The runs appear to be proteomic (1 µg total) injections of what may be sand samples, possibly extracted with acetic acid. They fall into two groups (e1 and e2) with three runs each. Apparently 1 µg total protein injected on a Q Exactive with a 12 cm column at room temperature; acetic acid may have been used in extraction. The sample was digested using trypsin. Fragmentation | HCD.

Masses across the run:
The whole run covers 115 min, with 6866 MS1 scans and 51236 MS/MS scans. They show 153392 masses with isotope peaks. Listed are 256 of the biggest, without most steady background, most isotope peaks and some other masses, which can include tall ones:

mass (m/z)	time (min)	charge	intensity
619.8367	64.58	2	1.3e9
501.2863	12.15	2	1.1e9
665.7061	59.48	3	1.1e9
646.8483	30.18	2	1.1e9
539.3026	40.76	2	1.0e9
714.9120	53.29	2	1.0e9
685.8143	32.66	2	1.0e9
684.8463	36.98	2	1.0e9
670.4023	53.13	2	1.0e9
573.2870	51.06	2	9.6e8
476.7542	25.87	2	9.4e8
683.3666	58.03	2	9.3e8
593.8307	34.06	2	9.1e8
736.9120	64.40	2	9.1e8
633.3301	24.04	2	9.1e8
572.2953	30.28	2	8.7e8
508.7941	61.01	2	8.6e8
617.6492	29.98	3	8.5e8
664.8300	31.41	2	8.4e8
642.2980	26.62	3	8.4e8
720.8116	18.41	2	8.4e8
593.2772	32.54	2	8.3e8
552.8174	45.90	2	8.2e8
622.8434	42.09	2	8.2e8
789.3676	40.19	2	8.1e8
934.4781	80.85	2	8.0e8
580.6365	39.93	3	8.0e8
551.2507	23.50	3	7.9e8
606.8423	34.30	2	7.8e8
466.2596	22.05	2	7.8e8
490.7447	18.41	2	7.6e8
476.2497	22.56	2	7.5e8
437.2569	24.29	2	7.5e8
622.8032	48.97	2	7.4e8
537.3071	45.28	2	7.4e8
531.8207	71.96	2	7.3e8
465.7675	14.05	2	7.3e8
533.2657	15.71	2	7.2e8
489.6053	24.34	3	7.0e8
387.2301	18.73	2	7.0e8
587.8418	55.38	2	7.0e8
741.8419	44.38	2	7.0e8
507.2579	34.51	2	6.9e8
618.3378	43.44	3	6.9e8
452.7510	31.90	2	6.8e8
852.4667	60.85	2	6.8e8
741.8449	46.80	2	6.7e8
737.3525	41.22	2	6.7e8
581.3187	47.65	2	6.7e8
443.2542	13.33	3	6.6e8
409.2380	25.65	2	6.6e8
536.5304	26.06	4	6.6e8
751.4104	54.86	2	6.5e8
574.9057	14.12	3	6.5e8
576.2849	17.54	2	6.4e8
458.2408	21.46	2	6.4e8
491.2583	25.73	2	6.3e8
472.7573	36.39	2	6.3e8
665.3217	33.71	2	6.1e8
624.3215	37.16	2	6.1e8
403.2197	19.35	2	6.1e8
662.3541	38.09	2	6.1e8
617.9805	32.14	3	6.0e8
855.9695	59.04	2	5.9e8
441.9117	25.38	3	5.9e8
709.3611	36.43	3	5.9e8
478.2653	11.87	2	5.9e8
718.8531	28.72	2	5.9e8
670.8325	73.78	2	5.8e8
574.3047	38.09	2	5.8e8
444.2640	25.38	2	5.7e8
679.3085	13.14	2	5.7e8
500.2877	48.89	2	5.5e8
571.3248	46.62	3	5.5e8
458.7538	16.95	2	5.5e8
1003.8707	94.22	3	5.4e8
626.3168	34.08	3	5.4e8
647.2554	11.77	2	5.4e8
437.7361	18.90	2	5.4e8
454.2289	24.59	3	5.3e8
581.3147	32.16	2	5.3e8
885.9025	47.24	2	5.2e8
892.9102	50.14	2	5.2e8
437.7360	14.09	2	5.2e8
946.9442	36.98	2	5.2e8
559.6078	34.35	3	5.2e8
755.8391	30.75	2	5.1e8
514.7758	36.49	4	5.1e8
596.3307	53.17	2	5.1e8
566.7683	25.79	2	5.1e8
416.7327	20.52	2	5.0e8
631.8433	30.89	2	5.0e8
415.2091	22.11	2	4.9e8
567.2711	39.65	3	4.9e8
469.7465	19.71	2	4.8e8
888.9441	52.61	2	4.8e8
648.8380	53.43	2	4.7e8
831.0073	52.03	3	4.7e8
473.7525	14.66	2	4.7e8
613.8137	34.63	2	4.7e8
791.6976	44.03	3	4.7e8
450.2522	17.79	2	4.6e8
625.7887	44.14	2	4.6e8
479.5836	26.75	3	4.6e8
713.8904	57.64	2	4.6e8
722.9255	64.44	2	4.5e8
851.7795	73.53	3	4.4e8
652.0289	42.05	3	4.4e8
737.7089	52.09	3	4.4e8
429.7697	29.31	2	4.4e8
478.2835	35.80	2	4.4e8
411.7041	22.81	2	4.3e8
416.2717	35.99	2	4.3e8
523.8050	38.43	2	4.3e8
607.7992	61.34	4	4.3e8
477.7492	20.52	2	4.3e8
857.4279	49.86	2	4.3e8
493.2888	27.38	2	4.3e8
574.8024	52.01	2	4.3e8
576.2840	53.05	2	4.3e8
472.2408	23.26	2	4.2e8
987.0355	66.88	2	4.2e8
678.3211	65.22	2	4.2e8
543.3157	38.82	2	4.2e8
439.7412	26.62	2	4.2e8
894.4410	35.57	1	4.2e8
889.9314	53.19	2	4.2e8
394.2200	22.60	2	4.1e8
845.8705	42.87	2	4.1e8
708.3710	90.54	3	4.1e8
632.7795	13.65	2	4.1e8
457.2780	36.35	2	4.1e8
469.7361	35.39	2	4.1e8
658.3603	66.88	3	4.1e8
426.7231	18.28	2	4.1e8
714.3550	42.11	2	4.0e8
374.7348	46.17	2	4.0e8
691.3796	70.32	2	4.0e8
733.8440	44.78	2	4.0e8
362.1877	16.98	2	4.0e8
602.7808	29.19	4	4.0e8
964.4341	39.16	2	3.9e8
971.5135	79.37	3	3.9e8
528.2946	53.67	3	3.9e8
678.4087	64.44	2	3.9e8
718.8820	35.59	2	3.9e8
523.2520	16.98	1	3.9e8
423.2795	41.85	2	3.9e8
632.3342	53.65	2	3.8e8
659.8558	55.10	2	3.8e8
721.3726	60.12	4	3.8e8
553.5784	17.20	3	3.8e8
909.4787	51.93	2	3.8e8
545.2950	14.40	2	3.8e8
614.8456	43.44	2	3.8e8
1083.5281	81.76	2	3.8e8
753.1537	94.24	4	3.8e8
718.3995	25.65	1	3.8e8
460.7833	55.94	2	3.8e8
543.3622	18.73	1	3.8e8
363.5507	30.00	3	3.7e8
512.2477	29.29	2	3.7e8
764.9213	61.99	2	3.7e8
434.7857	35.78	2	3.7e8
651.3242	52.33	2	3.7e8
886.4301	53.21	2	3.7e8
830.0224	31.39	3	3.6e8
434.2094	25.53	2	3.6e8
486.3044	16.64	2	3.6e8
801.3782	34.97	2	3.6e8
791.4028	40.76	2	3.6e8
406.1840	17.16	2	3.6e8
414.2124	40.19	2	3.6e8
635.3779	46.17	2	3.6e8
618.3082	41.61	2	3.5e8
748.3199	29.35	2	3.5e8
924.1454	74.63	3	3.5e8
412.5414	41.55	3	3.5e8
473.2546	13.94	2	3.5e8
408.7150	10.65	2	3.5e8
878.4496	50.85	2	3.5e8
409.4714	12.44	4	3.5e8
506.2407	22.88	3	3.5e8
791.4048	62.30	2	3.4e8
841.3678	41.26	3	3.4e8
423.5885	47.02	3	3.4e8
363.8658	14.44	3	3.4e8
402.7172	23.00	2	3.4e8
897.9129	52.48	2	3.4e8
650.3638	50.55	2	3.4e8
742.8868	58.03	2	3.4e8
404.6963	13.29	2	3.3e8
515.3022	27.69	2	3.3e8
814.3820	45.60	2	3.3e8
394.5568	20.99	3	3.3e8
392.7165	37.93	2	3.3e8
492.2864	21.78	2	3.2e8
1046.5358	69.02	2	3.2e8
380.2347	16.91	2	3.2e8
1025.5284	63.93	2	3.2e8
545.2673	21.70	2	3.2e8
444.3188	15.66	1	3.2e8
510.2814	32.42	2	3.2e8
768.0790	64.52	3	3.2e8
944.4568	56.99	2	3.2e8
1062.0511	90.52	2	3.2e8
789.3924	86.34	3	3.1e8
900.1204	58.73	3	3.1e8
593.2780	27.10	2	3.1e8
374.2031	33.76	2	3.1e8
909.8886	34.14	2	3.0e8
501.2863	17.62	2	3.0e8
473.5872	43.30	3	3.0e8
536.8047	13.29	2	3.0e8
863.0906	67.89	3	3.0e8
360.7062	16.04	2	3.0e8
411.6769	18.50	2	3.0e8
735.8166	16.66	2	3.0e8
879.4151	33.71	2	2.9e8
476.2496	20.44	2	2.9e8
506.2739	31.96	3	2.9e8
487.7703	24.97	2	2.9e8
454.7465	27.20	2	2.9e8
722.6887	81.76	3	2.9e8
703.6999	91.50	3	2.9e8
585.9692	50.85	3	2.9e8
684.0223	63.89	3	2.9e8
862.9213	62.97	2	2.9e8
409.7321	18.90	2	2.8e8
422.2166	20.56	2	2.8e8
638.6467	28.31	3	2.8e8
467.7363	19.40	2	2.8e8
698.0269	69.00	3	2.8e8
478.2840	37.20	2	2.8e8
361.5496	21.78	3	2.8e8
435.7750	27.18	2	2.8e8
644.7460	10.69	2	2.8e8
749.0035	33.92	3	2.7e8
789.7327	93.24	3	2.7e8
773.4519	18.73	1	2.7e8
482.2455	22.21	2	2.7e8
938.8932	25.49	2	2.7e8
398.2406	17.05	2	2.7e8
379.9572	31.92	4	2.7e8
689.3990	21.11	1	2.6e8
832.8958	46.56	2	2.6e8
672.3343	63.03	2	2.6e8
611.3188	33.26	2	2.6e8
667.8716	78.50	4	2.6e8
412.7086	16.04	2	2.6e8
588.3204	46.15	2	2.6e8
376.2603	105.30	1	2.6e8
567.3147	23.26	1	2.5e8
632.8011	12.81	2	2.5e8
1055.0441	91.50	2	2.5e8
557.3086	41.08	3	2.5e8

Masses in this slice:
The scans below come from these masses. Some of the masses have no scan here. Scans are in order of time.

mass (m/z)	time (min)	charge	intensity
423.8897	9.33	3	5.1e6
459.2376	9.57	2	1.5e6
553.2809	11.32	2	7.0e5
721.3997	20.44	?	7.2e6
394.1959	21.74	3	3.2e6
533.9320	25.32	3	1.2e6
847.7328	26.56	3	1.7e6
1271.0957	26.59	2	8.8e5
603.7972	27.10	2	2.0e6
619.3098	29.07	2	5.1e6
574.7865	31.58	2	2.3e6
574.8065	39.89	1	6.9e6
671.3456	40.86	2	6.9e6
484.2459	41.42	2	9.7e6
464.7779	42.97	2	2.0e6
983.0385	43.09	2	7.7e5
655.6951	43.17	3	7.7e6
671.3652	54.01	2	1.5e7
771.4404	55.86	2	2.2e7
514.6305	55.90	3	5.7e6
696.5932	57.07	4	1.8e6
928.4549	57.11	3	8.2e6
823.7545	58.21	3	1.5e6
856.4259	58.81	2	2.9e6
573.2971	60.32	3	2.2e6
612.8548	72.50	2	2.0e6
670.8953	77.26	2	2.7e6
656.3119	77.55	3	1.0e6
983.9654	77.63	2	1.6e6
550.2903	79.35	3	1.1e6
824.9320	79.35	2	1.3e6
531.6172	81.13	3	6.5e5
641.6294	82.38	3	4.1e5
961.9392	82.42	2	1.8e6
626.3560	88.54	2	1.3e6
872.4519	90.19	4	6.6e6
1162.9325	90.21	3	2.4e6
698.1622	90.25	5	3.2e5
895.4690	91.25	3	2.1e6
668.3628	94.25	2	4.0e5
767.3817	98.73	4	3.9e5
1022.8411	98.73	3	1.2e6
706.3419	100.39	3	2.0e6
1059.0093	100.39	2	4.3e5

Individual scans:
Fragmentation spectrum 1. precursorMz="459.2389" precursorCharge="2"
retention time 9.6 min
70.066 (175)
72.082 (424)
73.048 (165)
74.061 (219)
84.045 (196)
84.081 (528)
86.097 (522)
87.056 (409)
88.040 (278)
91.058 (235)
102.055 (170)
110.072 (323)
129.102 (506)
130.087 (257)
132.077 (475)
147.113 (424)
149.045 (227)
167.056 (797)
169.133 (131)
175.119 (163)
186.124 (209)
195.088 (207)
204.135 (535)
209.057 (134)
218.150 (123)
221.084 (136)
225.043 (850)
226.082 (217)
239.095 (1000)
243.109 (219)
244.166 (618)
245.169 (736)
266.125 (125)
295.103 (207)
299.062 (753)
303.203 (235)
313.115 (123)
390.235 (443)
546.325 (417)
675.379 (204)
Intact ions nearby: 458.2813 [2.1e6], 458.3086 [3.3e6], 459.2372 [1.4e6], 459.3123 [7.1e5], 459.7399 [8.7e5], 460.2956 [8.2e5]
Interpretation: NQEGVSVGK [99%]
Peak labels: 204.14 = y2, 84.08 = imm. K-NH3, 129.10 = y1-H2O, 390.24 = y4, 72.08 = imm. V, 147.11 = y1, 546.33 = y6, 87.06 = a1, 130.09 = y1-NH3, 303.20 = y3, 243.11 = b2, 226.08 = b2-NH3, 186.12 = y2-H2O, 84.05 = imm. E-H2O, 102.06 = imm. E

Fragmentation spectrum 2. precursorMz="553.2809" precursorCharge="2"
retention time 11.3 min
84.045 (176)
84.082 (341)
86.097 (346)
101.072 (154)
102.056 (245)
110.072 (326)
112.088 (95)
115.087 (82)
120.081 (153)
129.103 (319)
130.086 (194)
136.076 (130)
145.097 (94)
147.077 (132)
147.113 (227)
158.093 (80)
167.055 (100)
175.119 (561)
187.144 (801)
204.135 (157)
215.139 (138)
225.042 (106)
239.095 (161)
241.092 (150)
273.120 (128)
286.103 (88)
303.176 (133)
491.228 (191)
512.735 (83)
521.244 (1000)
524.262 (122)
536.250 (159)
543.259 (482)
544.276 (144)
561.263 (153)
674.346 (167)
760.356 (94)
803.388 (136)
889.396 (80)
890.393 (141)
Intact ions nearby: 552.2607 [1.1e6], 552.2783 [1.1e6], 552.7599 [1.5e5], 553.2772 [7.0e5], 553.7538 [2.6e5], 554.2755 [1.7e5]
Interpretation: none found

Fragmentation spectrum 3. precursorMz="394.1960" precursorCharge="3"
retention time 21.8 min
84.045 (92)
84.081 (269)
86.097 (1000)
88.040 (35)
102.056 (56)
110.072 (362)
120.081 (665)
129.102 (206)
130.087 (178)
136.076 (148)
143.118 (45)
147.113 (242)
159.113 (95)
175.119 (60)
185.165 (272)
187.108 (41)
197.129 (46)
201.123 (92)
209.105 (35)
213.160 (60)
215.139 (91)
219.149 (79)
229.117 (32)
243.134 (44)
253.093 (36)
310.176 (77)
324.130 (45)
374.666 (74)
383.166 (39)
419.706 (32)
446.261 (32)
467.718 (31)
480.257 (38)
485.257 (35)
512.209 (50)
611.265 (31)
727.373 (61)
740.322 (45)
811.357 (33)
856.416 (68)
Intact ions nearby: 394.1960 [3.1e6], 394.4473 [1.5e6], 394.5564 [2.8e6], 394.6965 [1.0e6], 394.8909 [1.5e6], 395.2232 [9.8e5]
Interpretation: FVSVHDAYDK [80%]; alternatively none of these [20%]
Peak labels: 120.08 = imm. F, 110.07 = imm. H, 84.08 = imm. K-NH3, 147.11 = y1, 129.10 = y1-H2O, 130.09 = y1-NH3, 136.08 = imm. Y, 219.15 = a2, 374.67 = y6^2, 324.13 = HDA internal, 88.04 = imm. D, 467.72 = y8^2, 611.27 = y5

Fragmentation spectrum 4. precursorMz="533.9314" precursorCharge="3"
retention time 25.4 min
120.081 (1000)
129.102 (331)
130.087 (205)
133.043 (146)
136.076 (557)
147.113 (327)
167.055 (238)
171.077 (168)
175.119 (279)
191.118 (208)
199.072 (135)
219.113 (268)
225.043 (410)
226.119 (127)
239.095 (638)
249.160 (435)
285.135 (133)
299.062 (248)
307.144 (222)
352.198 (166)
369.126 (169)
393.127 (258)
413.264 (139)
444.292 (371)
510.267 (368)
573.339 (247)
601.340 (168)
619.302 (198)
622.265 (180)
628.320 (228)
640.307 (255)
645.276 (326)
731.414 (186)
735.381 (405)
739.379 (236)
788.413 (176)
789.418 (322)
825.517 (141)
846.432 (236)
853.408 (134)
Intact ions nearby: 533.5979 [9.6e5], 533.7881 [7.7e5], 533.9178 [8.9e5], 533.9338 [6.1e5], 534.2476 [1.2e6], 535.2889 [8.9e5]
Interpretation: LTHFEINVSNHC(cam)K with an M+1 precursor [85%]; alternatively none of these [15%]
Peak labels: 120.08 = imm. F, 129.10 = y1-H2O, 147.11 = y1, 645.28 = y5, 307.14 = y2, 130.09 = y1-NH3, 352.20 = b3, 133.04 = imm. C(cam)

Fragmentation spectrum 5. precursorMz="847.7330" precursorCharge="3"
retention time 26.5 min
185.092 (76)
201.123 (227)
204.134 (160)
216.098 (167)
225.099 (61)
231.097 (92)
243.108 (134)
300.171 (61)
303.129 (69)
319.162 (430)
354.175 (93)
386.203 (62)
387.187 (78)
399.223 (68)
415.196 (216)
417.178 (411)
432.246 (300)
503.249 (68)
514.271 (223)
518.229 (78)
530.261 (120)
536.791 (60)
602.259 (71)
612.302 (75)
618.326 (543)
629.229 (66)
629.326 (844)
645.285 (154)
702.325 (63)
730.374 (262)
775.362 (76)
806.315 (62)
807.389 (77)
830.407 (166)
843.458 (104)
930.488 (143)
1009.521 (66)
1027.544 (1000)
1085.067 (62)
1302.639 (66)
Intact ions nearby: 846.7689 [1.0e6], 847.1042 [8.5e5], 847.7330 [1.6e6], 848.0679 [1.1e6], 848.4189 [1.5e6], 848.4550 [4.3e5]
Interpretation: SLSQSSSDASSTTSSTPSLTPQQEK [90%]
Peak labels: 1027.54 = y9, 629.33 = y5, 730.37 = y6, 201.12 = b2, 514.27 = y9^2, 216.10 = SQ internal, 930.49 = y8, 843.46 = y7, 354.18 = PQQ internal, 387.19 = y3-NH3, 185.09 = PS internal, 612.30 = y5-NH3, 303.13 = SQS internal, 399.22 = TPSL internal, 503.25 = b5, 386.20 = y3-H2O

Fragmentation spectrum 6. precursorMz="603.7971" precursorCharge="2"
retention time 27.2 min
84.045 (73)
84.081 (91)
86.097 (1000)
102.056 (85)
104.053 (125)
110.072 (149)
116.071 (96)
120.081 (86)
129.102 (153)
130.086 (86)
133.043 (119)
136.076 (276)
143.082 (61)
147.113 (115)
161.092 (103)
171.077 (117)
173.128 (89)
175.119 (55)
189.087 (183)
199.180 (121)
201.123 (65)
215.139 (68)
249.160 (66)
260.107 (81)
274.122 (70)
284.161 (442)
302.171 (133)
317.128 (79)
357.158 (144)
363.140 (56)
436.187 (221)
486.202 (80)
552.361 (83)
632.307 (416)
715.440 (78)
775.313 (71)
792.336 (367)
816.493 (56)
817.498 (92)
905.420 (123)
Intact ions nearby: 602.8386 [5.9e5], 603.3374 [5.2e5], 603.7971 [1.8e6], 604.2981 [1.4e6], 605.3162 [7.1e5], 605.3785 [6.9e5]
Interpretation: STLIC(cam)PVC(cam)EK [99%]
Peak labels: 86.10 = imm. L/I, 284.16 = b3-H2O, 632.31 = y5, 792.34 = y6, 436.19 = y3, 189.09 = b2, 129.10 = y1-H2O, 357.16 = C(cam)PV internal, 302.17 = b3, 905.42 = y7, 133.04 = imm. C(cam), 171.08 = b2-H2O, 147.11 = y1, 161.09 = a2, 84.08 = imm. K-NH3, 130.09 = y1-NH3, 102.06 = imm. E, 260.11 = VC(cam) internal, 486.20 = PVC(cam)E internal, 84.05 = imm. E-H2O, 775.31 = y6-NH3, 274.12 = IC(cam) internal, 215.14 = TL internal

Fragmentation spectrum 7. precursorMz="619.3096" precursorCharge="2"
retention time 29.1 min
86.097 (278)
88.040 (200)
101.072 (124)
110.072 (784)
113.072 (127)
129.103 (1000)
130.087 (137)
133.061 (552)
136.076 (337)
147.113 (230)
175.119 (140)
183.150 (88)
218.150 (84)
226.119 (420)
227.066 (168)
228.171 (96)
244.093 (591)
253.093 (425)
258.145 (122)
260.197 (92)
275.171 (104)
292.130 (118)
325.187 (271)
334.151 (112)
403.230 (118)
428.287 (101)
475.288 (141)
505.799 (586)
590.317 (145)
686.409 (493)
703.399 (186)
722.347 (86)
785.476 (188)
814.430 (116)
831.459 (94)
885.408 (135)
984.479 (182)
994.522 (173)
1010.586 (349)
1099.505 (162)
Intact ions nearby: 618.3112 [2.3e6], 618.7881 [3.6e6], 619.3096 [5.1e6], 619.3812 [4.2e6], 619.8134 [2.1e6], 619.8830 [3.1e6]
Interpretation: DQYQIDSIQK [99%]
Peak labels: 129.10 = y1-H2O, 244.09 = b2, 136.08 = imm. Y, 86.10 = imm. L/I, 147.11 = y1, 88.04 = a1, 703.40 = y6, 994.52 = y8, 227.07 = b2-NH3, 590.32 = y5, 475.29 = y4, 130.09 = y1-NH3, 101.07 = imm. Q, 258.15 = y2-NH3, 814.43 = y7-NH3, 275.17 = y2, 831.46 = y7

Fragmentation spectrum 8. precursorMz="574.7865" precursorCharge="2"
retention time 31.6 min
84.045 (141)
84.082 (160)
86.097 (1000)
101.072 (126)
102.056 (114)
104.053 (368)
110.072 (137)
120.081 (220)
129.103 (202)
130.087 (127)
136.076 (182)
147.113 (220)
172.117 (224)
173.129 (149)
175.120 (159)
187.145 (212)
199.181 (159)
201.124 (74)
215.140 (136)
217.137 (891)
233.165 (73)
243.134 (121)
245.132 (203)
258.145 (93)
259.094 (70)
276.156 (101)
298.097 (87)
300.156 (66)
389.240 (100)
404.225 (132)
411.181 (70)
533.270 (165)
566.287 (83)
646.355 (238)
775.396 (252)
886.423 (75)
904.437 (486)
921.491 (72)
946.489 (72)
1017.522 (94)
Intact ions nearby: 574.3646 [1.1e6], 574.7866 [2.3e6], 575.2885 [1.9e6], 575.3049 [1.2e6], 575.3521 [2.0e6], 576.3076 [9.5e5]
Interpretation: MLEELETQR [99%]
Peak labels: 86.10 = imm. L/I, 217.14 = a2, 904.44 = y7, 104.05 = imm. M, 775.40 = y6, 646.36 = y5, 245.13 = b2, 533.27 = y4, 175.12 = y1, 84.05 = imm. E-H2O, 215.14 = LE-CO internal, 404.23 = y3, 101.07 = imm. Q, 243.13 = LE internal, 102.06 = imm. E, 1017.52 = y8, 886.42 = y7-H2O, 259.09 = EE internal

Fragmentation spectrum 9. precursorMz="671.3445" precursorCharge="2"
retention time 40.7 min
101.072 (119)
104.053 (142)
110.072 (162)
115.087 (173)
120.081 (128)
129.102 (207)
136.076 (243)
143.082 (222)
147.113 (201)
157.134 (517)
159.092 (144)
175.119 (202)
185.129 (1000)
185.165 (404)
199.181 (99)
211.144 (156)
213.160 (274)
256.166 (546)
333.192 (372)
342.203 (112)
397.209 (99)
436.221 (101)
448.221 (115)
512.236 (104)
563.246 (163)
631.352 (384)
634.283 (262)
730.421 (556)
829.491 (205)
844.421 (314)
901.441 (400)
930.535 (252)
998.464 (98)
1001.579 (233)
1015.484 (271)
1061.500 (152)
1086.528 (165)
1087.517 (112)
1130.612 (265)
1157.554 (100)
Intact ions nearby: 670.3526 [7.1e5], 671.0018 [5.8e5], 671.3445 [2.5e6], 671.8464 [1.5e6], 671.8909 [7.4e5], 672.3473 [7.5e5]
Interpretation: LAAANGPLADDWK [99%]
Peak labels: 185.13 = b2, 256.17 = b3, 157.13 = a2, 901.44 = y8, 333.19 = y2, 844.42 = y7, 1015.48 = y9, 634.28 = y5, 143.08 = AA internal, 129.10 = y1-H2O, 147.11 = y1, 115.09 = AA-CO internal, 1086.53 = y10, 563.25 = y4, 211.14 = PL internal, 159.09 = imm. W, 448.22 = y3, 512.24 = PLADD internal, 1157.55 = y11, 397.21 = PLAD internal, 998.46 = y9-NH3
Apparently also in the isolation window: VLEATVVSAGAGLR (2+, m/z 671.89): 175.12 = y1, 213.16 = b2, 342.20 = b3, 631.35 = y7, 730.42 = y8, 829.49 = y9, 930.54 = y10, 1001.58 = y11, 1130.61 = y12

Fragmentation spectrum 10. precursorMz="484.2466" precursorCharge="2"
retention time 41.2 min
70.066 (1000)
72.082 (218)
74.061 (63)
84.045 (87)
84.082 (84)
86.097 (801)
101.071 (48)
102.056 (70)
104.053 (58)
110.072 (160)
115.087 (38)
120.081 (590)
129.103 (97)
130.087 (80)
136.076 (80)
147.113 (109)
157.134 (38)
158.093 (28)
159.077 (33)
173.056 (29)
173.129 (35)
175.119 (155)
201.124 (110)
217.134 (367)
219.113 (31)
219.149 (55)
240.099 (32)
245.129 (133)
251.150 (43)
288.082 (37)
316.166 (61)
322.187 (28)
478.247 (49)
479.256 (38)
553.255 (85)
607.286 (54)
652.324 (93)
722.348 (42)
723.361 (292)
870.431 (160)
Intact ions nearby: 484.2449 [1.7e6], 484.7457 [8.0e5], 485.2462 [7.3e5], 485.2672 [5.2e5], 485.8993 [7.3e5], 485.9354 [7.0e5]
Interpretation: PFAVC(cam)FAR [99%]
Peak labels: 70.07 = imm. P, 120.08 = imm. F, 217.13 = a2, 723.36 = y6, 72.08 = imm. V, 870.43 = y7, 175.12 = y1, 245.13 = b2, 652.32 = y5, 553.26 = y4, 316.17 = b3, 219.11 = FA internal, 158.09 = y1-NH3

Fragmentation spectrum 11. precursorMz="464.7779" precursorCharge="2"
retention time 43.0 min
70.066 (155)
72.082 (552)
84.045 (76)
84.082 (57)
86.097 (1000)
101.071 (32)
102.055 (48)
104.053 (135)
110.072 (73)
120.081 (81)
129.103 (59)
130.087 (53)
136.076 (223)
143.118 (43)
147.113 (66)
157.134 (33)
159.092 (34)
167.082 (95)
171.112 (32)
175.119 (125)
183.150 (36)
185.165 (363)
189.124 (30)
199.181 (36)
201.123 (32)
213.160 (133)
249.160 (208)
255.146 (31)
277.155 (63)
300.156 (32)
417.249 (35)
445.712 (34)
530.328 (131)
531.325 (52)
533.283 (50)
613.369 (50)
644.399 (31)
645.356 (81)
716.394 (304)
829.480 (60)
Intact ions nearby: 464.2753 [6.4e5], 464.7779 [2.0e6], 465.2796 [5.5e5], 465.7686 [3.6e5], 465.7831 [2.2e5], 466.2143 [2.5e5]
Interpretation: VLADILER [99%]
Peak labels: 86.10 = imm. L/I, 72.08 = imm. V, 185.17 = a2, 716.39 = y6, 213.16 = b2, 530.33 = y4, 175.12 = y1, 645.36 = y5, 84.05 = imm. E-H2O, 829.48 = y7, 102.06 = imm. E, 417.25 = y3, 300.16 = LAD internal

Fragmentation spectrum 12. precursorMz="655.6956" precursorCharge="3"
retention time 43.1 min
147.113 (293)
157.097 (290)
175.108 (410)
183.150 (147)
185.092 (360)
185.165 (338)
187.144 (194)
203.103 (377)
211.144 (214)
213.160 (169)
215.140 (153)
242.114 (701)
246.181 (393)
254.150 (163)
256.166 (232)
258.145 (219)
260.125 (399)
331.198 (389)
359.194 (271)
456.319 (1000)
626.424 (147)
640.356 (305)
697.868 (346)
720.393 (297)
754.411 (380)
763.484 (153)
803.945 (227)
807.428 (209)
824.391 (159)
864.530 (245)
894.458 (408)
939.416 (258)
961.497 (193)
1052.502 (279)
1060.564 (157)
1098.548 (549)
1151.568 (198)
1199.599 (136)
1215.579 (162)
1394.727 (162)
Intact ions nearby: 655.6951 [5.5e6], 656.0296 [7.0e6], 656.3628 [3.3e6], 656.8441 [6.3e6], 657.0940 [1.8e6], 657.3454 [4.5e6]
Interpretation: TTGVVLDSGDGVTHAVPIVK [99%]
Peak labels: 456.32 = y4, 242.11 = b3-H2O, 175.11 = a2, 260.13 = b3, 246.18 = y2, 331.20 = a4, 754.41 = y15^2, 203.10 = b2, 185.09 = b2-H2O, 697.87 = y14^2, 185.17 = VL-CO internal, 640.36 = y13^2, 147.11 = y1, 157.10 = GV internal, 359.19 = b4, 864.53 = y8, 256.17 = GVV internal, 803.95 = y16^2, 258.15 = TGV internal, 211.14 = PI internal, 213.16 = VL internal, 1394.73 = y14, 763.48 = y7, 183.15 = PI-CO internal, 626.42 = y6

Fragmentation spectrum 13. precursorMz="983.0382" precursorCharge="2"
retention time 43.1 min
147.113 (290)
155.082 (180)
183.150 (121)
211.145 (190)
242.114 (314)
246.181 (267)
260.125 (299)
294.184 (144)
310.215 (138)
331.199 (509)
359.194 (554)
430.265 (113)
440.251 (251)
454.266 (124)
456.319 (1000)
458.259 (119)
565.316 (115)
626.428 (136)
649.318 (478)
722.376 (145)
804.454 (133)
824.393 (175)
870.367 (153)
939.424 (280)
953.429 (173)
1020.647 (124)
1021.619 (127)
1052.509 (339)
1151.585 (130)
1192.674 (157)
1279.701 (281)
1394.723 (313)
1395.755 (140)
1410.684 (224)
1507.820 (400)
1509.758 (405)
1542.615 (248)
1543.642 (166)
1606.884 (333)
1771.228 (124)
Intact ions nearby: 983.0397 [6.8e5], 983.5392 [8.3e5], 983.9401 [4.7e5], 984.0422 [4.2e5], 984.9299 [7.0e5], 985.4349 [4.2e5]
The same neutral mass as scan 12, at another charge and at about the same time. Shared peaks include scan 12's b3, b4, y1, y2, y4, y6 and y14.
Interpretation: TTGVVLDSGDGVTHAVPIVK [99%]
Peak labels: 456.32 = y4, 359.19 = b4, 331.20 = a4, 1509.76 = b16, 1507.82 = y15, 1606.88 = y16, 242.11 = b3-H2O, 1394.72 = y14, 260.13 = b3, 147.11 = y1, 1279.70 = y13, 246.18 = y2, 440.25 = b5-H2O, 1410.68 = b15, 211.15 = PI internal, 1192.67 = y12, 310.22 = VPI internal, 626.43 = y6, 183.15 = PI-CO internal, 458.26 = b5, 430.27 = a5

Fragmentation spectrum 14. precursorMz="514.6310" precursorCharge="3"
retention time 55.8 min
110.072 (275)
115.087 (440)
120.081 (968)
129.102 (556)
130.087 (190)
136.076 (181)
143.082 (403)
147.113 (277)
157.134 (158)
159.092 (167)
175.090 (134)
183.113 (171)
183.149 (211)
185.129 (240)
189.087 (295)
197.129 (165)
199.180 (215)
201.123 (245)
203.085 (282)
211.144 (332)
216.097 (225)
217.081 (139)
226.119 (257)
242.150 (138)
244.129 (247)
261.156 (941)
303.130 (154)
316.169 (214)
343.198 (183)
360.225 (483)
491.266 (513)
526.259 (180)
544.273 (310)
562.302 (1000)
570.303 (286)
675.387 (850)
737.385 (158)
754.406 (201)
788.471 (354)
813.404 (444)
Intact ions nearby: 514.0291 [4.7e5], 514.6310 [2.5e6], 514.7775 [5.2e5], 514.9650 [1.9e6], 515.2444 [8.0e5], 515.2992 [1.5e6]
Interpretation: AAVTNSPLIIAMVNK [99%]
Peak labels: 562.30 = y5, 261.16 = y2, 675.39 = y6, 129.10 = y1-H2O, 491.27 = y4, 360.23 = y3, 115.09 = a2, 143.08 = b2, 788.47 = y7, 211.14 = PL internal, 544.27 = b6, 203.09 = AM internal, 147.11 = y1, 244.13 = y2-NH3, 201.12 = VT internal, 185.13 = IA internal, 216.10 = TN internal, 316.17 = IAM internal, 183.15 = PL-CO internal, 754.41 = b8, 130.09 = y1-NH3, 343.20 = b4, 526.26 = b6-H2O, 183.11 = VT-H2O internal, 157.13 = IA-CO internal, 737.39 = b8-NH3, 303.13 = TNS internal, 242.15 = b3, 175.09 = AM-CO internal

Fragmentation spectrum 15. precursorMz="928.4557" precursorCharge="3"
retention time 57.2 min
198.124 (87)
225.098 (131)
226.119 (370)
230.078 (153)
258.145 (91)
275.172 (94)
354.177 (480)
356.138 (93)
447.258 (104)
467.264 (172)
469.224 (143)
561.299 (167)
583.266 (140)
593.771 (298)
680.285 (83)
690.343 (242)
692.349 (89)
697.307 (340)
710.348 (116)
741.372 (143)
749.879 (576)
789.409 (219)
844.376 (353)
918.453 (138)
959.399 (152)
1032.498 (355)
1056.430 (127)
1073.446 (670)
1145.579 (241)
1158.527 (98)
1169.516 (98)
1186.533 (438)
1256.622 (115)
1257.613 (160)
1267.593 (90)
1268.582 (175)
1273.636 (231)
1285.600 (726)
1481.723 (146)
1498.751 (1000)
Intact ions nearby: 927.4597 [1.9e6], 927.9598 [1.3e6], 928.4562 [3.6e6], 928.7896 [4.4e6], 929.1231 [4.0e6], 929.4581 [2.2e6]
Interpretation: HSMLNNFNNIVPQQLNEVENTAQK with an M+1 precursor [90%]
Peak labels: 1498.75 = y13, 749.88 = y13^2, 354.18 = PQQ internal, 226.12 = PQ internal, 1032.50 = y9, 844.38 = b7, 697.31 = b6, 690.34 = y6, 1145.58 = y10, 1273.64 = y11, 789.41 = y7, 467.26 = PQQL internal, 561.30 = y5, 1481.72 = y13-NH3, 469.22 = b4, 741.37 = y13-NH3^2, 583.27 = b5, 918.45 = y8, 225.10 = b2, 710.35 = PQQLNE internal, 1256.62 = y11-NH3, 447.26 = y4, 275.17 = y2, 356.14 = b3, 258.15 = y2-NH3, 1267.59 = b11-NH3, 692.35 = y12-H2O^2, 198.12 = PQ-CO internal, 680.29 = b6-NH3

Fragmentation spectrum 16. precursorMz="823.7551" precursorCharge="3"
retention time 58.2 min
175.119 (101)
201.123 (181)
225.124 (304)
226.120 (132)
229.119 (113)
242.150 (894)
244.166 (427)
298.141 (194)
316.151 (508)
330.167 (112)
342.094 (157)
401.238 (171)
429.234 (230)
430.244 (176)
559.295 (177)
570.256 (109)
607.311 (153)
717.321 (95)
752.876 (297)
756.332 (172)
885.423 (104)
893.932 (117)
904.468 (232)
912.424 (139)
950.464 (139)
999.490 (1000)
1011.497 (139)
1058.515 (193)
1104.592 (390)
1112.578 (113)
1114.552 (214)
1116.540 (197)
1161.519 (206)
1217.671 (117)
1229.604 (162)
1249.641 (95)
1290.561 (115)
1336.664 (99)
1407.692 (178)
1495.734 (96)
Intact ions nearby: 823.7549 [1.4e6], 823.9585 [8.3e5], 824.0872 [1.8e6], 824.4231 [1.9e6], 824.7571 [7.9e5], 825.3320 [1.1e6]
Interpretation: LQLTDIQYSASHIPQSEQWPK [90%]
Peak labels: 999.49 = y8, 242.15 = b2, 244.17 = y2, 225.12 = b2-NH3, 1114.55 = y19^2, 201.12 = DI-CO internal, 1407.69 = y12, 430.24 = y3, 756.33 = PQSEQW internal, 1011.50 = b18-H2O^2, 226.12 = PQ internal, 229.12 = DI internal, 1112.58 = y9, 330.17 = LTD internal, 570.26 = PQSEQ internal, 1336.66 = y11, 1249.64 = y10

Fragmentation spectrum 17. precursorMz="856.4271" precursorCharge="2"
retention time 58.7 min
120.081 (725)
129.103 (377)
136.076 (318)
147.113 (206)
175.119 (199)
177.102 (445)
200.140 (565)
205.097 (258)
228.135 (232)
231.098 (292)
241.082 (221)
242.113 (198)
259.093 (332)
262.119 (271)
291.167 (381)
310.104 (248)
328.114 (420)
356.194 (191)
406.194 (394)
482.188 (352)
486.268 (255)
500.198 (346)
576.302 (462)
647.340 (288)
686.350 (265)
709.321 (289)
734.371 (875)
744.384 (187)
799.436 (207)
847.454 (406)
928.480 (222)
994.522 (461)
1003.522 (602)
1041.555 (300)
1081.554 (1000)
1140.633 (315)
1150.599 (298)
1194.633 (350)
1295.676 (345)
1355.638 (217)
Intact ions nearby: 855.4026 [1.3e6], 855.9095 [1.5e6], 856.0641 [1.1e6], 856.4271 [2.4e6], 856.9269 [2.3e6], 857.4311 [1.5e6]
Interpretation: EESATLSFISAGIDGSK [99%]
Peak labels: 1081.55 = y11, 734.37 = y8, 120.08 = imm. F, 576.30 = y6, 994.52 = y10, 328.11 = b3-H2O, 847.45 = y9, 406.19 = y4, 291.17 = y3, 129.10 = y1-H2O, 1194.63 = y12, 500.20 = b5-H2O, 1295.68 = y13, 259.09 = b2, 231.10 = a2, 647.34 = y7, 241.08 = b2-H2O, 147.11 = y1
Apparently also in the isolation window: LGESAIVIELPEGEVR (2+, m/z 855.97): 175.12 = y1, 686.35 = y6, 799.44 = y7, 928.48 = y8, 1041.56 = y9, 1140.63 = y10

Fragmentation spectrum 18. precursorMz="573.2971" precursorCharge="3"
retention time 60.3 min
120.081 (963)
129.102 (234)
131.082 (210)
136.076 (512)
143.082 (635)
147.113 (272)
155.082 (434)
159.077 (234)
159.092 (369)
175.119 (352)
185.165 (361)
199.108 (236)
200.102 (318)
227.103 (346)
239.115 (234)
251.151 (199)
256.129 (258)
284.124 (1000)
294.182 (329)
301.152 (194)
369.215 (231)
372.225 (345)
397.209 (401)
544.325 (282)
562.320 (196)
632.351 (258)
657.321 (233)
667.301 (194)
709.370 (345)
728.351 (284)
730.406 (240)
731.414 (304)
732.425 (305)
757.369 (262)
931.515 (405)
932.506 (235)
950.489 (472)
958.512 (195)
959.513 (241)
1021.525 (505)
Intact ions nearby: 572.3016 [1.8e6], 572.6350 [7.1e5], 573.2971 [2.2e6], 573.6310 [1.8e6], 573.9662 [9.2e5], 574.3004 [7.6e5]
Interpretation: AAGTPGEIAGYWHIFK [99%]
Peak labels: 284.12 = PGE internal, 120.08 = imm. F, 143.08 = b2, 136.08 = imm. Y, 1021.53 = y8, 950.49 = y7, 397.21 = PGEI internal, 159.09 = imm. W, 709.37 = y12^2, 294.18 = y2, 200.10 = b3, 544.33 = y4, 147.11 = y1, 256.13 = GTP internal, 730.41 = y5, 129.10 = y1-H2O, 301.15 = b4

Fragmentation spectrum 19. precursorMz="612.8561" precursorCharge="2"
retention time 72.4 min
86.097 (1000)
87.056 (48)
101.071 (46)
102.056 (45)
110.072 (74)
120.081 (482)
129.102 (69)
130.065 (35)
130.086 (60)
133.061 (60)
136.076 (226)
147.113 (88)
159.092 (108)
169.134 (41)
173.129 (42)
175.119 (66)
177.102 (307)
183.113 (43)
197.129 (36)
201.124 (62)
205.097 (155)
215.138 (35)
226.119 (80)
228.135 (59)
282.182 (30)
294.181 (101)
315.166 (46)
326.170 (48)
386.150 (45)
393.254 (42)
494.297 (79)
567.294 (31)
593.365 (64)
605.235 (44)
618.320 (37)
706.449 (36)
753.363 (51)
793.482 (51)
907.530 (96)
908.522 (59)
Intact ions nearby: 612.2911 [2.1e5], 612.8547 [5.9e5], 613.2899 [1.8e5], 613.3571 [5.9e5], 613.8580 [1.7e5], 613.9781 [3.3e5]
Interpretation: GFINSLVTVFK [99%]
Peak labels: 86.10 = imm. L/I, 120.08 = imm. F, 177.10 = a2, 205.10 = b2, 294.18 = y2, 907.53 = y8, 147.11 = y1, 494.30 = y4, 129.10 = y1-H2O, 593.37 = y5, 201.12 = SL internal, 130.09 = y1-NH3, 228.14 = IN internal, 793.48 = y7, 87.06 = imm. N, 315.17 = INS internal, 183.11 = SL-H2O internal, 173.13 = SL-CO internal, 706.45 = y6

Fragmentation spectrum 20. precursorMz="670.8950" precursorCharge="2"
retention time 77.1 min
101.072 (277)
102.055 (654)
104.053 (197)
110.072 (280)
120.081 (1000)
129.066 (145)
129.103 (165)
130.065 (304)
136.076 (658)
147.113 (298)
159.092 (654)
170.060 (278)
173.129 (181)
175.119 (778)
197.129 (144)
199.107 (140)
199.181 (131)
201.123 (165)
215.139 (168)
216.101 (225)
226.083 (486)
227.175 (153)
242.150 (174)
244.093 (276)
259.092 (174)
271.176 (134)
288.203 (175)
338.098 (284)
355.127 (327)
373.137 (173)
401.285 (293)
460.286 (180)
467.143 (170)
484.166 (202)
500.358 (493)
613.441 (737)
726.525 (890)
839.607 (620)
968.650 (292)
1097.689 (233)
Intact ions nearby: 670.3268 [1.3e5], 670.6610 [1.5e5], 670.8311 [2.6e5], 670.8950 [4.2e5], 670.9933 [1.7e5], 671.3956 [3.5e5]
Interpretation: ENEELLLVLLR [99%]
Peak labels: 726.53 = y6, 175.12 = y1, 613.44 = y5, 102.06 = a1, 839.61 = y7, 500.36 = y4, 226.08 = b2-H2O, 355.13 = b3-H2O, 401.29 = y3, 968.65 = y8, 244.09 = b2, 1097.69 = y9, 216.10 = a2, 484.17 = b4-H2O, 288.20 = y2, 259.09 = EE internal, 373.14 = b3, 227.18 = LL internal, 271.18 = y2-NH3, 199.18 = LL-CO internal

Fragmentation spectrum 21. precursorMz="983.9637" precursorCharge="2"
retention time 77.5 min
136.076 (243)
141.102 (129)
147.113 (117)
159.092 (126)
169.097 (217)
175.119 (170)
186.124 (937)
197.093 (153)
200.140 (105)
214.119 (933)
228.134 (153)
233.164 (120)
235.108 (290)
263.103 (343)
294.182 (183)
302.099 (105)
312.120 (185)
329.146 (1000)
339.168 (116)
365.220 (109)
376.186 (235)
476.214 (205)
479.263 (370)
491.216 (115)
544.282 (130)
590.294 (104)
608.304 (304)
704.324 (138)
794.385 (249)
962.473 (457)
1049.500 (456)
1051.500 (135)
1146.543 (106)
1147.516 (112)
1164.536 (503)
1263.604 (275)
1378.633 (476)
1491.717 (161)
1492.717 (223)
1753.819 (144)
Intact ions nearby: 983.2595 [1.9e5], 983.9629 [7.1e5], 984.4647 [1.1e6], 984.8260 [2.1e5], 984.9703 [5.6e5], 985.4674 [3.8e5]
Interpretation: NVDFLDVDSPAWENAFK [99%]
Peak labels: 329.15 = b3, 186.12 = a2, 214.12 = b2, 1164.54 = y10, 1378.63 = y12, 962.47 = y8, 1049.50 = y9, 479.26 = y4, 263.10 = DF internal, 608.30 = y5, 235.11 = DF-CO internal, 1263.60 = y11, 794.39 = y6, 376.19 = DFL internal, 1492.72 = y13 M+1, 169.10 = PA internal, 476.21 = b4, 312.12 = b3-NH3, 294.18 = y2, 1491.72 = y13, 197.09 = b2-NH3, 1753.82 = y15, 704.32 = b6, 141.10 = PA-CO internal, 159.09 = imm. W, 147.11 = y1, 491.22 = DFLD internal, 1147.52 = y10-NH3, 365.22 = y3, 590.29 = y5-H2O

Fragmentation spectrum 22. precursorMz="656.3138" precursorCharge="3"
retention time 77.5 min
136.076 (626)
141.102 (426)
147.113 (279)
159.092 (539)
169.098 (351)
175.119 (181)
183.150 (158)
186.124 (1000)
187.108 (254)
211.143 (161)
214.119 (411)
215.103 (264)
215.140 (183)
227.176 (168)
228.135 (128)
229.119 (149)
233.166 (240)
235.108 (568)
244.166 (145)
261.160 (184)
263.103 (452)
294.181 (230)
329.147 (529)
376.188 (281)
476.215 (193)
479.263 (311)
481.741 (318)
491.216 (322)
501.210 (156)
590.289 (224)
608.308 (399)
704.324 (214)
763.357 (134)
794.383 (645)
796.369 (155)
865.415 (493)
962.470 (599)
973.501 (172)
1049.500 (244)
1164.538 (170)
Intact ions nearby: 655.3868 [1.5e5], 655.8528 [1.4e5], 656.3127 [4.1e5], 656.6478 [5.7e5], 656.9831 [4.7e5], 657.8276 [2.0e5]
Same neutral mass as scan 21, in a different charge state and at about the same time. Recurring here: scan 21's y1, y2, y4, y5, y6, y8, y9 and y10.
Interpretation: NVDFLDVDSPAWENAFK [99%]
Peak labels: 186.12 = a2, 794.38 = y6, 962.47 = y8, 235.11 = DF-CO internal, 159.09 = imm. W, 329.15 = b3, 865.42 = y7, 263.10 = DF internal, 141.10 = PA-CO internal, 214.12 = b2, 608.31 = y5, 169.10 = PA internal, 491.22 = DFLD internal, 481.74 = y8^2, 479.26 = y4, 376.19 = DFL internal, 147.11 = y1, 215.10 = VD internal, 187.11 = VD-CO internal, 1049.50 = y9, 233.17 = FL-CO internal, 294.18 = y2, 590.29 = y5-H2O, 704.32 = b6, 476.22 = b4, 261.16 = FL internal, 1164.54 = y10, 501.21 = AWEN internal, 229.12 = LD internal

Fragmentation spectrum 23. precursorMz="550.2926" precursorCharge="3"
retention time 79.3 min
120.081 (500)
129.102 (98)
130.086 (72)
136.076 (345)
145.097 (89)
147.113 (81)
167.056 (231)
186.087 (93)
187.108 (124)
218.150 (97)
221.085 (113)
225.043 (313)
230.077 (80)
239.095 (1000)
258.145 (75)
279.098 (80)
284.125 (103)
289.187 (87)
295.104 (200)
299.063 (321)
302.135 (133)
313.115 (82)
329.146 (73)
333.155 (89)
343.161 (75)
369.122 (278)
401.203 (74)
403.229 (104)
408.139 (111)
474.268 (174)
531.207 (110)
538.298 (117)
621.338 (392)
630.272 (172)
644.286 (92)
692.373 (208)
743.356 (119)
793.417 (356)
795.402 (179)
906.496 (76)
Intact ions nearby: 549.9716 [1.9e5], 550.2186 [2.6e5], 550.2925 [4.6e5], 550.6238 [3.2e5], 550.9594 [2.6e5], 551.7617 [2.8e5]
Interpretation: VSDVNDLLTAFANAAK [99%]
Peak labels: 120.08 = imm. F, 621.34 = y6, 793.42 = y8, 692.37 = y7, 474.27 = y5, 630.27 = b6, 302.14 = b3, 187.11 = b2, 743.36 = b7, 403.23 = y4, 284.13 = b3-H2O, 129.10 = y1-H2O, 218.15 = y2, 186.09 = AN internal, 145.10 = y3^2, 333.16 = FAN internal, 289.19 = y3, 147.11 = y1, 230.08 = ND internal, 906.50 = y9, 343.16 = NDL internal, 401.20 = b4, 329.15 = DVN internal, 130.09 = y1-NH3

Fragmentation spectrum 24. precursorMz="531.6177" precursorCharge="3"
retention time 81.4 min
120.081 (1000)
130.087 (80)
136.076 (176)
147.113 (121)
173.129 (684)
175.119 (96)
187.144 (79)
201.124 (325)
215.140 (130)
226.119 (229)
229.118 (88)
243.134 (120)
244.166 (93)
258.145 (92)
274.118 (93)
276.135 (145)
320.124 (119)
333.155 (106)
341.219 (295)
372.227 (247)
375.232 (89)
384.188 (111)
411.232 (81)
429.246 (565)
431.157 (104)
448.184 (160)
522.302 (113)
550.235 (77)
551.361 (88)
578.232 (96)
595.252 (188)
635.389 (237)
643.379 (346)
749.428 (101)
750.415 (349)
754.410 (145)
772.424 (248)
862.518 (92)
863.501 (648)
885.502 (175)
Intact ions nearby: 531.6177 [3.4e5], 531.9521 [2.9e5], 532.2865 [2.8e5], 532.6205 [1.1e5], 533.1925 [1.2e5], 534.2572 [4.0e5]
Interpretation: DGFQFLLEITGPQK [99%]
Peak labels: 120.08 = imm. F, 429.25 = y4, 643.38 = y6, 772.42 = y7, 372.23 = y3, 226.12 = PQ internal, 595.25 = b5, 885.50 = y8, 448.18 = b4, 276.14 = FQ internal, 754.41 = y7-H2O, 215.14 = IT internal, 147.11 = y1, 243.13 = LE internal, 320.12 = b3, 384.19 = TGPQ internal, 333.16 = GFQ internal, 431.16 = b4-NH3, 578.23 = b5-NH3, 258.15 = y2-NH3, 130.09 = y1-NH3, 187.14 = IT-CO internal

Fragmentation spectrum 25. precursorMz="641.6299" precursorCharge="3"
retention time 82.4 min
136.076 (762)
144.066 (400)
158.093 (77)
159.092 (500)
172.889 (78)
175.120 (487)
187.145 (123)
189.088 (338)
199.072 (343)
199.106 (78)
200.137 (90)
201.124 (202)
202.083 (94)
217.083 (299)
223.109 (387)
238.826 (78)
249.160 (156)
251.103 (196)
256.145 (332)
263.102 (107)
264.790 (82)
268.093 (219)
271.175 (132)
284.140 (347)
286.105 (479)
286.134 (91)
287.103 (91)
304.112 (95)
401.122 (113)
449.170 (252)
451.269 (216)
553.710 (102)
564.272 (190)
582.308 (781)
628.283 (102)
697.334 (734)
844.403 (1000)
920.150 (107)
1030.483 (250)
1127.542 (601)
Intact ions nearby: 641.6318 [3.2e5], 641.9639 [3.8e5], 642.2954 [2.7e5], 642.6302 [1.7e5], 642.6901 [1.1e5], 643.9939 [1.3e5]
Interpretation: DTSYISEPWFDMYLR [99%]
Peak labels: 844.40 = y6, 582.31 = y4, 136.08 = imm. Y, 697.33 = y5, 1127.54 = y8, 159.09 = imm. W, 175.12 = y1, 286.11 = b3-H2O, 223.11 = SY-CO internal, 284.14 = PW internal, 199.07 = b2-H2O, 189.09 = a2, 256.15 = PW-CO internal, 217.08 = b2, 449.17 = b4-H2O, 1030.48 = y7, 451.27 = y3, 201.12 = IS internal, 251.10 = SY internal, 564.27 = y8^2, 271.18 = y2-NH3, 263.10 = FD internal, 304.11 = b3, 158.09 = y1-NH3

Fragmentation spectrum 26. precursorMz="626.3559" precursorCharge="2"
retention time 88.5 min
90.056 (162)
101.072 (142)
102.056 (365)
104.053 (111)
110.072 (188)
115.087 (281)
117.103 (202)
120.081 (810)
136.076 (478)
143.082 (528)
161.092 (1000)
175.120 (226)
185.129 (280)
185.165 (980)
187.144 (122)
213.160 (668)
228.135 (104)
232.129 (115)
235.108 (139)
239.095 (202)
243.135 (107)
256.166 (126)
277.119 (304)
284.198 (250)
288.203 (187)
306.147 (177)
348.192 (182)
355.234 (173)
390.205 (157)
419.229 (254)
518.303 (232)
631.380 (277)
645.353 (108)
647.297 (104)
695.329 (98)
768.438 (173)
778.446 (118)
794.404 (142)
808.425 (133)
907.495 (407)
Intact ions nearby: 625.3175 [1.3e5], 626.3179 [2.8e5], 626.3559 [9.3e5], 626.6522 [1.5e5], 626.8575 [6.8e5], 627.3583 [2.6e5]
Interpretation: VLAAYLFELAAA [99%]
Peak labels: 161.09 = y2, 185.17 = a2, 120.08 = imm. F, 213.16 = b2, 143.08 = y2-H2O, 136.08 = imm. Y, 907.50 = b8, 102.06 = imm. E, 277.12 = FE internal, 185.13 = LA internal, 631.38 = b6, 419.23 = LAAY internal, 284.20 = b3, 518.30 = b5, 348.19 = AYL internal, 306.15 = AAY internal, 355.23 = b4, 90.06 = y1, 390.21 = LFE internal, 235.11 = AY internal, 256.17 = LAA internal, 778.45 = b7, 232.13 = y3, 243.14 = EL internal

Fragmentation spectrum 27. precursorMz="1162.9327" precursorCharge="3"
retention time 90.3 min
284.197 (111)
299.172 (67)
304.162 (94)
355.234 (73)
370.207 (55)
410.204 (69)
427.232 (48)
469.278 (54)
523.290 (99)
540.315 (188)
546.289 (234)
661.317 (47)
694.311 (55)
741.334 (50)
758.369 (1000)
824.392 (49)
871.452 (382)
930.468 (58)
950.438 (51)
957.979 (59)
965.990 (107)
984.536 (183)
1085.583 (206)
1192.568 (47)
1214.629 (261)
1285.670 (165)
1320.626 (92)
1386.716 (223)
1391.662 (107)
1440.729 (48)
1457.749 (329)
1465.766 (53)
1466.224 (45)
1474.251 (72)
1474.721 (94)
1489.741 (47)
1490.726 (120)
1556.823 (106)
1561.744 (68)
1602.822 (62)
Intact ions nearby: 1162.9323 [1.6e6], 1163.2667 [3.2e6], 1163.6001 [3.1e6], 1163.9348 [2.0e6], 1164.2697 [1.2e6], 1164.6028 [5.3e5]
Interpretation: AVIANAPSSDAHVQQLEQAVATAETLIPDLEER [99%]
Peak labels: 758.37 = y6, 871.45 = y7, 1457.75 = y13, 1214.63 = y10, 546.29 = y4, 1386.72 = y12, 1085.58 = y9, 540.32 = b6, 984.54 = y8, 1285.67 = y11, 284.20 = b3, 965.99 = b19^2, 1556.82 = y14, 523.29 = b6-NH3, 304.16 = y2, 355.23 = b4, 1474.25 = y27^2, 299.17 = IAN internal, 1602.82 = b16, 930.47 = b18^2, 370.21 = QQL internal, 469.28 = b5, 1440.73 = y13-NH3, 661.32 = y5, 1489.74 = b15

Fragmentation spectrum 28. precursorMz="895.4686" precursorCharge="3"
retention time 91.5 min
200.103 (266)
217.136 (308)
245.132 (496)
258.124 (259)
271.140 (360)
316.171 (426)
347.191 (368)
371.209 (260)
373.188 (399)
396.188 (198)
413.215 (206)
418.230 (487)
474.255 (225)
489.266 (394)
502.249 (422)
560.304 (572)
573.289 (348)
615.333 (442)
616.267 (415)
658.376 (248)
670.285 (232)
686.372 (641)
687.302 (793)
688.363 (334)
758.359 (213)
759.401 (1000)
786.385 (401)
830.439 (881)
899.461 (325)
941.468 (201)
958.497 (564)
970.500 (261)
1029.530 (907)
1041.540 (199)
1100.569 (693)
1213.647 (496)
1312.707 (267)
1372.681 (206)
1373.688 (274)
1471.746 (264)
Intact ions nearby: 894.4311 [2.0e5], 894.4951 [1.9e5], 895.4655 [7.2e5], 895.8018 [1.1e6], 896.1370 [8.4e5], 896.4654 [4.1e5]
Interpretation: LMAWLAPFQNEAVLAAQAAQAAAAEK [99%]
Peak labels: 759.40 = y8, 1029.53 = y11, 830.44 = y9, 1100.57 = y12, 686.37 = b6, 560.30 = y6, 958.50 = y10, 1213.65 = y13, 245.13 = b2, 418.23 = y4, 615.33 = b5, 316.17 = b3, 502.25 = b4, 373.19 = PFQ internal, 489.27 = y5, 347.19 = y3, 271.14 = AAQ internal, 688.36 = y7, 217.14 = a2, 1373.69 = b12 M+1, 200.10 = AQ internal, 1471.75 = b13, 371.21 = AWL internal, 258.12 = AW internal, 658.38 = a6, 474.26 = a4, 1372.68 = b12, 941.47 = y10-NH3

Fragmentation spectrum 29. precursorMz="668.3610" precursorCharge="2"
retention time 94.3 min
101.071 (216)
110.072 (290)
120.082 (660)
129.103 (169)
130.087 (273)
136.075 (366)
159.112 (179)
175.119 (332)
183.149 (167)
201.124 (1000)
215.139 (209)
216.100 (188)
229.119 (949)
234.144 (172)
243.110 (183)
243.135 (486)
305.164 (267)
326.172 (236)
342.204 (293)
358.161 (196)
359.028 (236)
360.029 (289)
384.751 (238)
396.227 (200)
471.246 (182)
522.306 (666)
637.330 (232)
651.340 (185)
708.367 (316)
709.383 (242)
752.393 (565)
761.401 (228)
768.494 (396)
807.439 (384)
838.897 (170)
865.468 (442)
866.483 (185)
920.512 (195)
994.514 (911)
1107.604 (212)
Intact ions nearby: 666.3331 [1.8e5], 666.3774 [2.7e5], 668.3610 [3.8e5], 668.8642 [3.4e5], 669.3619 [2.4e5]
Interpretation: VELIEYQSNIK [50%]; alternatively none of these [50%]
Peak labels: 201.12 = a2, 229.12 = b2, 994.51 = y8, 752.39 = y6, 136.08 = imm. Y, 342.20 = b3, 130.09 = y1-NH3, 101.07 = imm. Q, 1107.60 = y9, 129.10 = y1-H2O

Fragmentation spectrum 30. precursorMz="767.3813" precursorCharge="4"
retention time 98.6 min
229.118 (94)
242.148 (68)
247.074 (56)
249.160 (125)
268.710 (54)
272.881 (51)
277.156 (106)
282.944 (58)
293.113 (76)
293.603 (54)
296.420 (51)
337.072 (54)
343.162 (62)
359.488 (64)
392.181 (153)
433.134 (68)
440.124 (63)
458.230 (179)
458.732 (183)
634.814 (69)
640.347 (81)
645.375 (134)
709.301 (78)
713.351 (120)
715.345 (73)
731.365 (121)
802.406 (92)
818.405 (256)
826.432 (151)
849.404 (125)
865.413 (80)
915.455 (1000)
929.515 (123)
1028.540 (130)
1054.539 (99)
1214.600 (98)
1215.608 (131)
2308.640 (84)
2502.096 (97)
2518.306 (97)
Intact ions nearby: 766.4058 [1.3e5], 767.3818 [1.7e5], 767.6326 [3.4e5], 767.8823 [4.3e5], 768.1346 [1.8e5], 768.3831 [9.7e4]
Interpretation: LQEINDLVEYIYLDMGELPSNEELAR [90%]
Peak labels: 915.46 = y8, 818.41 = y7, 458.73 = y8^2 M+1, 458.23 = y8^2, 392.18 = VEY internal, 826.43 = b7, 1215.61 = y11 M+1, 1028.54 = y9, 249.16 = YI-CO internal, 731.37 = y6, 713.35 = b6, 277.16 = YI internal, 1054.54 = b9, 1214.60 = y11, 229.12 = DL internal, 293.11 = EY internal, 242.15 = b2, 343.16 = IND internal, 247.07 = DM internal

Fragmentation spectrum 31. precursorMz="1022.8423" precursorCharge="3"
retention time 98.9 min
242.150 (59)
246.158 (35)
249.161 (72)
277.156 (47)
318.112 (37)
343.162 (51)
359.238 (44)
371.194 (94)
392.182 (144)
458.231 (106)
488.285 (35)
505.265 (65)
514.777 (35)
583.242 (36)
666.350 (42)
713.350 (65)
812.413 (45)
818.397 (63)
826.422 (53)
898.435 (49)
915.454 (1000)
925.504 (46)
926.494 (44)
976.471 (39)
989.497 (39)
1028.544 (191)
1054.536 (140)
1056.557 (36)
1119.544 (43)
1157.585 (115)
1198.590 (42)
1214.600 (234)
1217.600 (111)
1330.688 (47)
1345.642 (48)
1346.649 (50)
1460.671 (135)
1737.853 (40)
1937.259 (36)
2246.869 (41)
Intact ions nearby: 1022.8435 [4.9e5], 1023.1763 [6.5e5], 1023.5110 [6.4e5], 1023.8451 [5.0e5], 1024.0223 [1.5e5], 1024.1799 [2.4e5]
The same neutral mass as scan 30, at another charge and at about the same time. Recurring here: scan 30's b6, b7, b9, y7, y8, y8^2, y9 and y11.
Interpretation: LQEINDLVEYIYLDMGELPSNEELAR [99%]
Peak labels: 915.45 = y8, 1214.60 = y11, 1028.54 = y9, 392.18 = VEY internal, 1054.54 = b9, 1460.67 = y13, 1157.59 = y10, 1217.60 = b10, 458.23 = y8^2, 371.19 = b3, 249.16 = YI-CO internal, 505.27 = LVEY internal, 713.35 = b6, 818.40 = y7, 242.15 = b2, 826.42 = b7, 343.16 = IND internal, 1346.65 = y12 M+1, 898.44 = y8-NH3, 1345.64 = y12, 1330.69 = b11, 277.16 = YI internal, 925.50 = b8, 359.24 = y3, 318.11 = MGE internal, 246.16 = y2, 514.78 = y9^2, 488.29 = y4

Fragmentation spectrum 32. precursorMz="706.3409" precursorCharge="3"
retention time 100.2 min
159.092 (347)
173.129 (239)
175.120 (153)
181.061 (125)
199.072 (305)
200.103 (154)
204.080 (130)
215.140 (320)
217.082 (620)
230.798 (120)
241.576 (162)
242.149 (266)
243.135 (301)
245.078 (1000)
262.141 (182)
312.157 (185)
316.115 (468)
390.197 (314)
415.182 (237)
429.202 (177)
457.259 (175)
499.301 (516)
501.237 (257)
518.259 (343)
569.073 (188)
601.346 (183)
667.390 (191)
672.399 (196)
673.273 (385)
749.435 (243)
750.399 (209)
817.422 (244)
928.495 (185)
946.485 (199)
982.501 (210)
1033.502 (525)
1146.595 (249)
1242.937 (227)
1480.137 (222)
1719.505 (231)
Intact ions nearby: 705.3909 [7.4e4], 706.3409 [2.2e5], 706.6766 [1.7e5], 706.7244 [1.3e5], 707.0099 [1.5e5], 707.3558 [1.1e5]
Interpretation: DEIDEAVAQLSEWLQQDK [90%]
Peak labels: 245.08 = b2, 217.08 = a2, 1033.50 = y8, 316.12 = DEA internal, 673.27 = b6, 159.09 = imm. W, 518.26 = y4, 215.14 = EI-CO internal, 390.20 = y3, 243.14 = EI internal, 242.15 = QL internal, 501.24 = y4-NH3, 1146.60 = y9, 817.42 = y6, 415.18 = DEAV internal, 262.14 = y2, 429.20 = IDEA internal, 200.10 = AQ internal

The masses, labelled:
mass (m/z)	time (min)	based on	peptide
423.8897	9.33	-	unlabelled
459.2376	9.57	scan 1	NQEGVSVGK
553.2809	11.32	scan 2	unlabelled
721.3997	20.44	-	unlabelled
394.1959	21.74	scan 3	FVSVHDAYDK (uncertain)
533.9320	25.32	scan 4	LTHFEINVSNHC(cam)K with an M+1 precursor
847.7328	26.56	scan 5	SLSQSSSDASSTTSSTPSLTPQQEK
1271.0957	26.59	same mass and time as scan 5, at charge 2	SLSQSSSDASSTTSSTPSLTPQQEK
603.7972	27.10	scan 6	STLIC(cam)PVC(cam)EK
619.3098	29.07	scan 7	DQYQIDSIQK
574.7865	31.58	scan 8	MLEELETQR
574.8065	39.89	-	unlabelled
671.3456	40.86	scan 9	LAAANGPLADDWK
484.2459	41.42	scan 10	PFAVC(cam)FAR
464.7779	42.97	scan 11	VLADILER
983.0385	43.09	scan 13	TTGVVLDSGDGVTHAVPIVK
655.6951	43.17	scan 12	TTGVVLDSGDGVTHAVPIVK
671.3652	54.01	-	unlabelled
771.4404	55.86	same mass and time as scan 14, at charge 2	AAVTNSPLIIAMVNK
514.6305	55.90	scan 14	AAVTNSPLIIAMVNK
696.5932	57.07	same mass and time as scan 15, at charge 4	HSMLNNFNNIVPQQLNEVENTAQK with an M+1 precursor
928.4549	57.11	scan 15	HSMLNNFNNIVPQQLNEVENTAQK with an M+1 precursor
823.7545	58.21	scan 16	LQLTDIQYSASHIPQSEQWPK
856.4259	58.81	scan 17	EESATLSFISAGIDGSK
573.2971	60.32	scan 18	AAGTPGEIAGYWHIFK
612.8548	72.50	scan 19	GFINSLVTVFK
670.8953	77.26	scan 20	ENEELLLVLLR
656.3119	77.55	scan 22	NVDFLDVDSPAWENAFK
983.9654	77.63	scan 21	NVDFLDVDSPAWENAFK
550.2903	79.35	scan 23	VSDVNDLLTAFANAAK
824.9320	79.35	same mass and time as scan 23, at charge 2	VSDVNDLLTAFANAAK
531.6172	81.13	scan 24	DGFQFLLEITGPQK
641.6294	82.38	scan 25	DTSYISEPWFDMYLR
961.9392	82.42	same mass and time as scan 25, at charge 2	DTSYISEPWFDMYLR
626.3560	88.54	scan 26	VLAAYLFELAAA
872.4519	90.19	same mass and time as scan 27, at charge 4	AVIANAPSSDAHVQQLEQAVATAETLIPDLEER
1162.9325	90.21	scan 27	AVIANAPSSDAHVQQLEQAVATAETLIPDLEER
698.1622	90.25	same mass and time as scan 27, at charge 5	AVIANAPSSDAHVQQLEQAVATAETLIPDLEER
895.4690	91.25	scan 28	LMAWLAPFQNEAVLAAQAAQAAAAEK
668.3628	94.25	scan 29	VELIEYQSNIK (only a guess)
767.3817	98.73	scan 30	LQEINDLVEYIYLDMGELPSNEELAR
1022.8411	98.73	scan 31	LQEINDLVEYIYLDMGELPSNEELAR
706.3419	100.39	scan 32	DEIDEAVAQLSEWLQQDK
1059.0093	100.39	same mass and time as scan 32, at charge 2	DEIDEAVAQLSEWLQQDK